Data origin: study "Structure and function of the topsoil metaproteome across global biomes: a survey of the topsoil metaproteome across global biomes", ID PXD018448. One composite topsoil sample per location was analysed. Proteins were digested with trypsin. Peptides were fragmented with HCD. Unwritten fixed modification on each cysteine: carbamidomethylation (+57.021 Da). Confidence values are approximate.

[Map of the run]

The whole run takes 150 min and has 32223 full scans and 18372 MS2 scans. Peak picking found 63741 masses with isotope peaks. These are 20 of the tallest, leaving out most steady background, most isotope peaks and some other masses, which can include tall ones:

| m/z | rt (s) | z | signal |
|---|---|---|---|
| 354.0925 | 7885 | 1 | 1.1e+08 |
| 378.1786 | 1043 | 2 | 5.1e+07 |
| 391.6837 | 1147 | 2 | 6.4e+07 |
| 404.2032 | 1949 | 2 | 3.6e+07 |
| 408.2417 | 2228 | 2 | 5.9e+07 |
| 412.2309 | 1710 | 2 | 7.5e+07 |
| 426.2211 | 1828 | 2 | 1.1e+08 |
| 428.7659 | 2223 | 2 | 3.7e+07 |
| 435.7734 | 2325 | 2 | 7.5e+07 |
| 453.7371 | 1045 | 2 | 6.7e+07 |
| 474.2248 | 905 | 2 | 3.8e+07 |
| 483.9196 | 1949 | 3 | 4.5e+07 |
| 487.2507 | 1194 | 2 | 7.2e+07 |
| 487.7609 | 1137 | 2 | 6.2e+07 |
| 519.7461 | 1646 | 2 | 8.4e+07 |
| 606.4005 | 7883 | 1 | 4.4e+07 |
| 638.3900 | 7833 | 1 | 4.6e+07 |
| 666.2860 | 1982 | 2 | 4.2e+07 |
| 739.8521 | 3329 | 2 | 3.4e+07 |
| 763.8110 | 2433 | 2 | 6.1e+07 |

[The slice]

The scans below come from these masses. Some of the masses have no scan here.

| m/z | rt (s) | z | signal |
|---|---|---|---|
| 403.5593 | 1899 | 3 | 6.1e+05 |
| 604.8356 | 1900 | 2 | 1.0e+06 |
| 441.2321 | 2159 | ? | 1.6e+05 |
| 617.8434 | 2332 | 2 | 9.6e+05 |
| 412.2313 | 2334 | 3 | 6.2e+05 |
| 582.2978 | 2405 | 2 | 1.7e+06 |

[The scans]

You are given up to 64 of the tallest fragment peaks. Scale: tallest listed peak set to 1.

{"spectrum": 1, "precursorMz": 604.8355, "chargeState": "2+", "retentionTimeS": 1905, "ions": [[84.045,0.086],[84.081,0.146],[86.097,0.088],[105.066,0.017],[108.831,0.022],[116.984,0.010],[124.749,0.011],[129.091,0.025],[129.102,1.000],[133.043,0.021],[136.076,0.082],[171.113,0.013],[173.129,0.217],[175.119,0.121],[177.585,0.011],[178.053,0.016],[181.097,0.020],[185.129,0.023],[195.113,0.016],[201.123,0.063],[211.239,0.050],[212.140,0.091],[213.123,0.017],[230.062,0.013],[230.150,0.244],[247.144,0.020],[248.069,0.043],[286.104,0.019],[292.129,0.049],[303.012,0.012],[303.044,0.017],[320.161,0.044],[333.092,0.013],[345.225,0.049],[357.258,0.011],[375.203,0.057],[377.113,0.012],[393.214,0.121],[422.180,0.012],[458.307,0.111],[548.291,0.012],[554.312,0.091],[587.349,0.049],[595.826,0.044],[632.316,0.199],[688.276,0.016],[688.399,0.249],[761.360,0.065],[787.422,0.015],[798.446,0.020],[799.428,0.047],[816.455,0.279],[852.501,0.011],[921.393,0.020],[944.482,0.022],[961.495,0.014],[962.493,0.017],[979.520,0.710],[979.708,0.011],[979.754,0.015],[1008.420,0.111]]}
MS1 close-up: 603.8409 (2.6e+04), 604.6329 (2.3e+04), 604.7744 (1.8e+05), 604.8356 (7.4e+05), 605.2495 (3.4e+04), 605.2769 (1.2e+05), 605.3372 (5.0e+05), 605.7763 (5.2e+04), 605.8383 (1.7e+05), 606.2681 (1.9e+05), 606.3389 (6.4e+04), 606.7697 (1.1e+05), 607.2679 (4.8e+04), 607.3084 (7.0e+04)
Fragment annotation: 175.119 = y1+; 345.225 = y3+; 458.307 = y4+; 587.349 = y5+; 688.399 = y6+; 816.455 = y7+; 979.520 = y8+; 554.312 = y9++; 230.150 = b2+; 393.214 = b3+; 798.446 = y7-H2O+; 799.428 = y7-NH3+; 962.493 = y8-NH3+; 212.140 = b2-H2O+; 213.123 = b2-NH3+; 375.203 = b3-H2O+; 595.826 = prec-H2O++; 171.113 = int LG; 292.129 = int YQ; 84.045 = E-H2O immonium; 84.081 = K-NH3 immonium; 86.097 = L/I immonium; 136.076 = Y immonium
Suggested sequence: TKYQTELGLR, firm

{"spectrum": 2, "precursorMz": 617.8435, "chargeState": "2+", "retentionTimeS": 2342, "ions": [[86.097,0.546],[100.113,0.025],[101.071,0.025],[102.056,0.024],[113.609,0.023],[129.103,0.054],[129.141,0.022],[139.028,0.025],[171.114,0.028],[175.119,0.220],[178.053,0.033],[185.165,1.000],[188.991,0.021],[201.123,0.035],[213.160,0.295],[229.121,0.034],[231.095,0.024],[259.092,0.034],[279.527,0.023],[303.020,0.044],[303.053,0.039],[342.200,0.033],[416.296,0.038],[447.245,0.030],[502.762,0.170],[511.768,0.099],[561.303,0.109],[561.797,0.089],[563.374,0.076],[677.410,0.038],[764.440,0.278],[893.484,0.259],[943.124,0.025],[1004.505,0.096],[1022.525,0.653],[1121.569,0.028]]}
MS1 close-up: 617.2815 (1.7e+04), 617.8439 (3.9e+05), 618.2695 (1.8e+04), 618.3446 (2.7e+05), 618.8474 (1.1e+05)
Fragment annotation: 175.119 = y1+; 416.296 = y3+; 563.374 = y4+; 677.410 = y5+; 764.440 = y6+; 893.484 = y7+; 447.245 = y7++; 1022.525 = y8+; 511.768 = y8++; 561.303 = y9++; 213.160 = b2+; 342.200 = b3+; 1004.505 = y8-H2O+; 502.762 = y8-H2O++; 185.165 = a2+; 231.095 = int EE-CO; 259.092 = int EE; 86.097 = L/I immonium; 102.056 = E immonium
Suggested sequence: LVEESNFLKR, firm

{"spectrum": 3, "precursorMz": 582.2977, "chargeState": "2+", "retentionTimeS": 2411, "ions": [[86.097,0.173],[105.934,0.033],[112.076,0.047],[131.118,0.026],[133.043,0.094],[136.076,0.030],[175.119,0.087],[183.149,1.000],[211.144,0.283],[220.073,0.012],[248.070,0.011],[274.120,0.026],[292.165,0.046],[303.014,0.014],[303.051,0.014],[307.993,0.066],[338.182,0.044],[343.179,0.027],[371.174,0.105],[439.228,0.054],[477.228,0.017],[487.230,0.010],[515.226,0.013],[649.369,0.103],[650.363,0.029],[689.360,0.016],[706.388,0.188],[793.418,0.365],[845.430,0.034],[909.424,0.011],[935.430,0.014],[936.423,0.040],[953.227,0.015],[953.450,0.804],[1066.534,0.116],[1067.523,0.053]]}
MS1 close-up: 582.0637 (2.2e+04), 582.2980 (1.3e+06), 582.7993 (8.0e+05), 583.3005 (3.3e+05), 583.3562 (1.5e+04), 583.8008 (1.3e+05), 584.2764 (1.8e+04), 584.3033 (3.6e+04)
Fragment annotation: 175.119 = y1+; 338.182 = y2+; 439.228 = y3+; 649.369 = y5+; 706.388 = y6+; 793.418 = y7+; 953.450 = y8+; 477.228 = y8++; 1066.534 = y9+; 211.144 = b2+; 371.174 = b3+; 515.226 = b5+; 689.360 = y6-NH3+; 936.423 = y8-NH3+; 183.149 = a2+; 343.179 = a3+; 487.230 = a5+; 220.073 = int CS-CO; 248.070 = int CS; 274.120 = int IC; 86.097 = L/I immonium; 133.043 = C(cam) immonium; 136.076 = Y immonium
Suggested sequence: PICSGPITYR, firm

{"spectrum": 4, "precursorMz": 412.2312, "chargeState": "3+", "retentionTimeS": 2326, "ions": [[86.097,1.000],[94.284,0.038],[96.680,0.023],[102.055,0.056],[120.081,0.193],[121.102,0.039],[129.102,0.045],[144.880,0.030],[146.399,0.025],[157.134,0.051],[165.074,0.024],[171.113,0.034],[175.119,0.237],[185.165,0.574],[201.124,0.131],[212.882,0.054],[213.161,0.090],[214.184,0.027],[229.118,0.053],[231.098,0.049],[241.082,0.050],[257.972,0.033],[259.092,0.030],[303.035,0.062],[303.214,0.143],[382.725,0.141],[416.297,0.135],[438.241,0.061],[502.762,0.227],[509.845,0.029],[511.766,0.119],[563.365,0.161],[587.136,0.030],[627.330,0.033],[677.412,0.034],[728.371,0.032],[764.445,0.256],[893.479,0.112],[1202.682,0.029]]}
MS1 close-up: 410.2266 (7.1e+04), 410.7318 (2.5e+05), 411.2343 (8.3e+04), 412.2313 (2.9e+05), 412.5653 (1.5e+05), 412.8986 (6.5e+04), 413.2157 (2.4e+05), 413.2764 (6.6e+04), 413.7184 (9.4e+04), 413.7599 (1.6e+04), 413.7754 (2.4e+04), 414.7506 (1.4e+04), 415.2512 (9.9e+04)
Same neutral mass as scan 2, in a different charge state and at about the same time. Shared peaks include scan 2's b2+, y1+, y3+, y4+, y5+, y6+, y7+ and y8++.
Fragment annotation: 175.119 = y1+; 303.214 = y2+; 416.297 = y3+; 563.365 = y4+; 677.412 = y5+; 764.445 = y6+; 382.725 = y6++; 893.479 = y7+; 511.766 = y8++; 213.161 = b2+; 438.241 = y7-H2O++; 502.762 = y8-H2O++; 185.165 = a2+; 201.124 = int VE-CO; 229.118 = int VE; 231.098 = int EE-CO; 241.082 = int EE-H2O; 259.092 = int EE; 86.097 = L/I immonium; 102.055 = E immonium; 120.081 = F immonium
Suggested sequence: LVEESNFLKR, firm

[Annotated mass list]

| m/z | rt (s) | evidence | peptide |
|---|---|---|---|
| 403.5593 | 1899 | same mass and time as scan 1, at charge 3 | TKYQTELGLR |
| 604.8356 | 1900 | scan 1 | TKYQTELGLR |
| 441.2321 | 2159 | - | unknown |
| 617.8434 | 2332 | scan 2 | LVEESNFLKR |
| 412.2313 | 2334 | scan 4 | LVEESNFLKR |
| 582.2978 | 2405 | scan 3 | PICSGPITYR |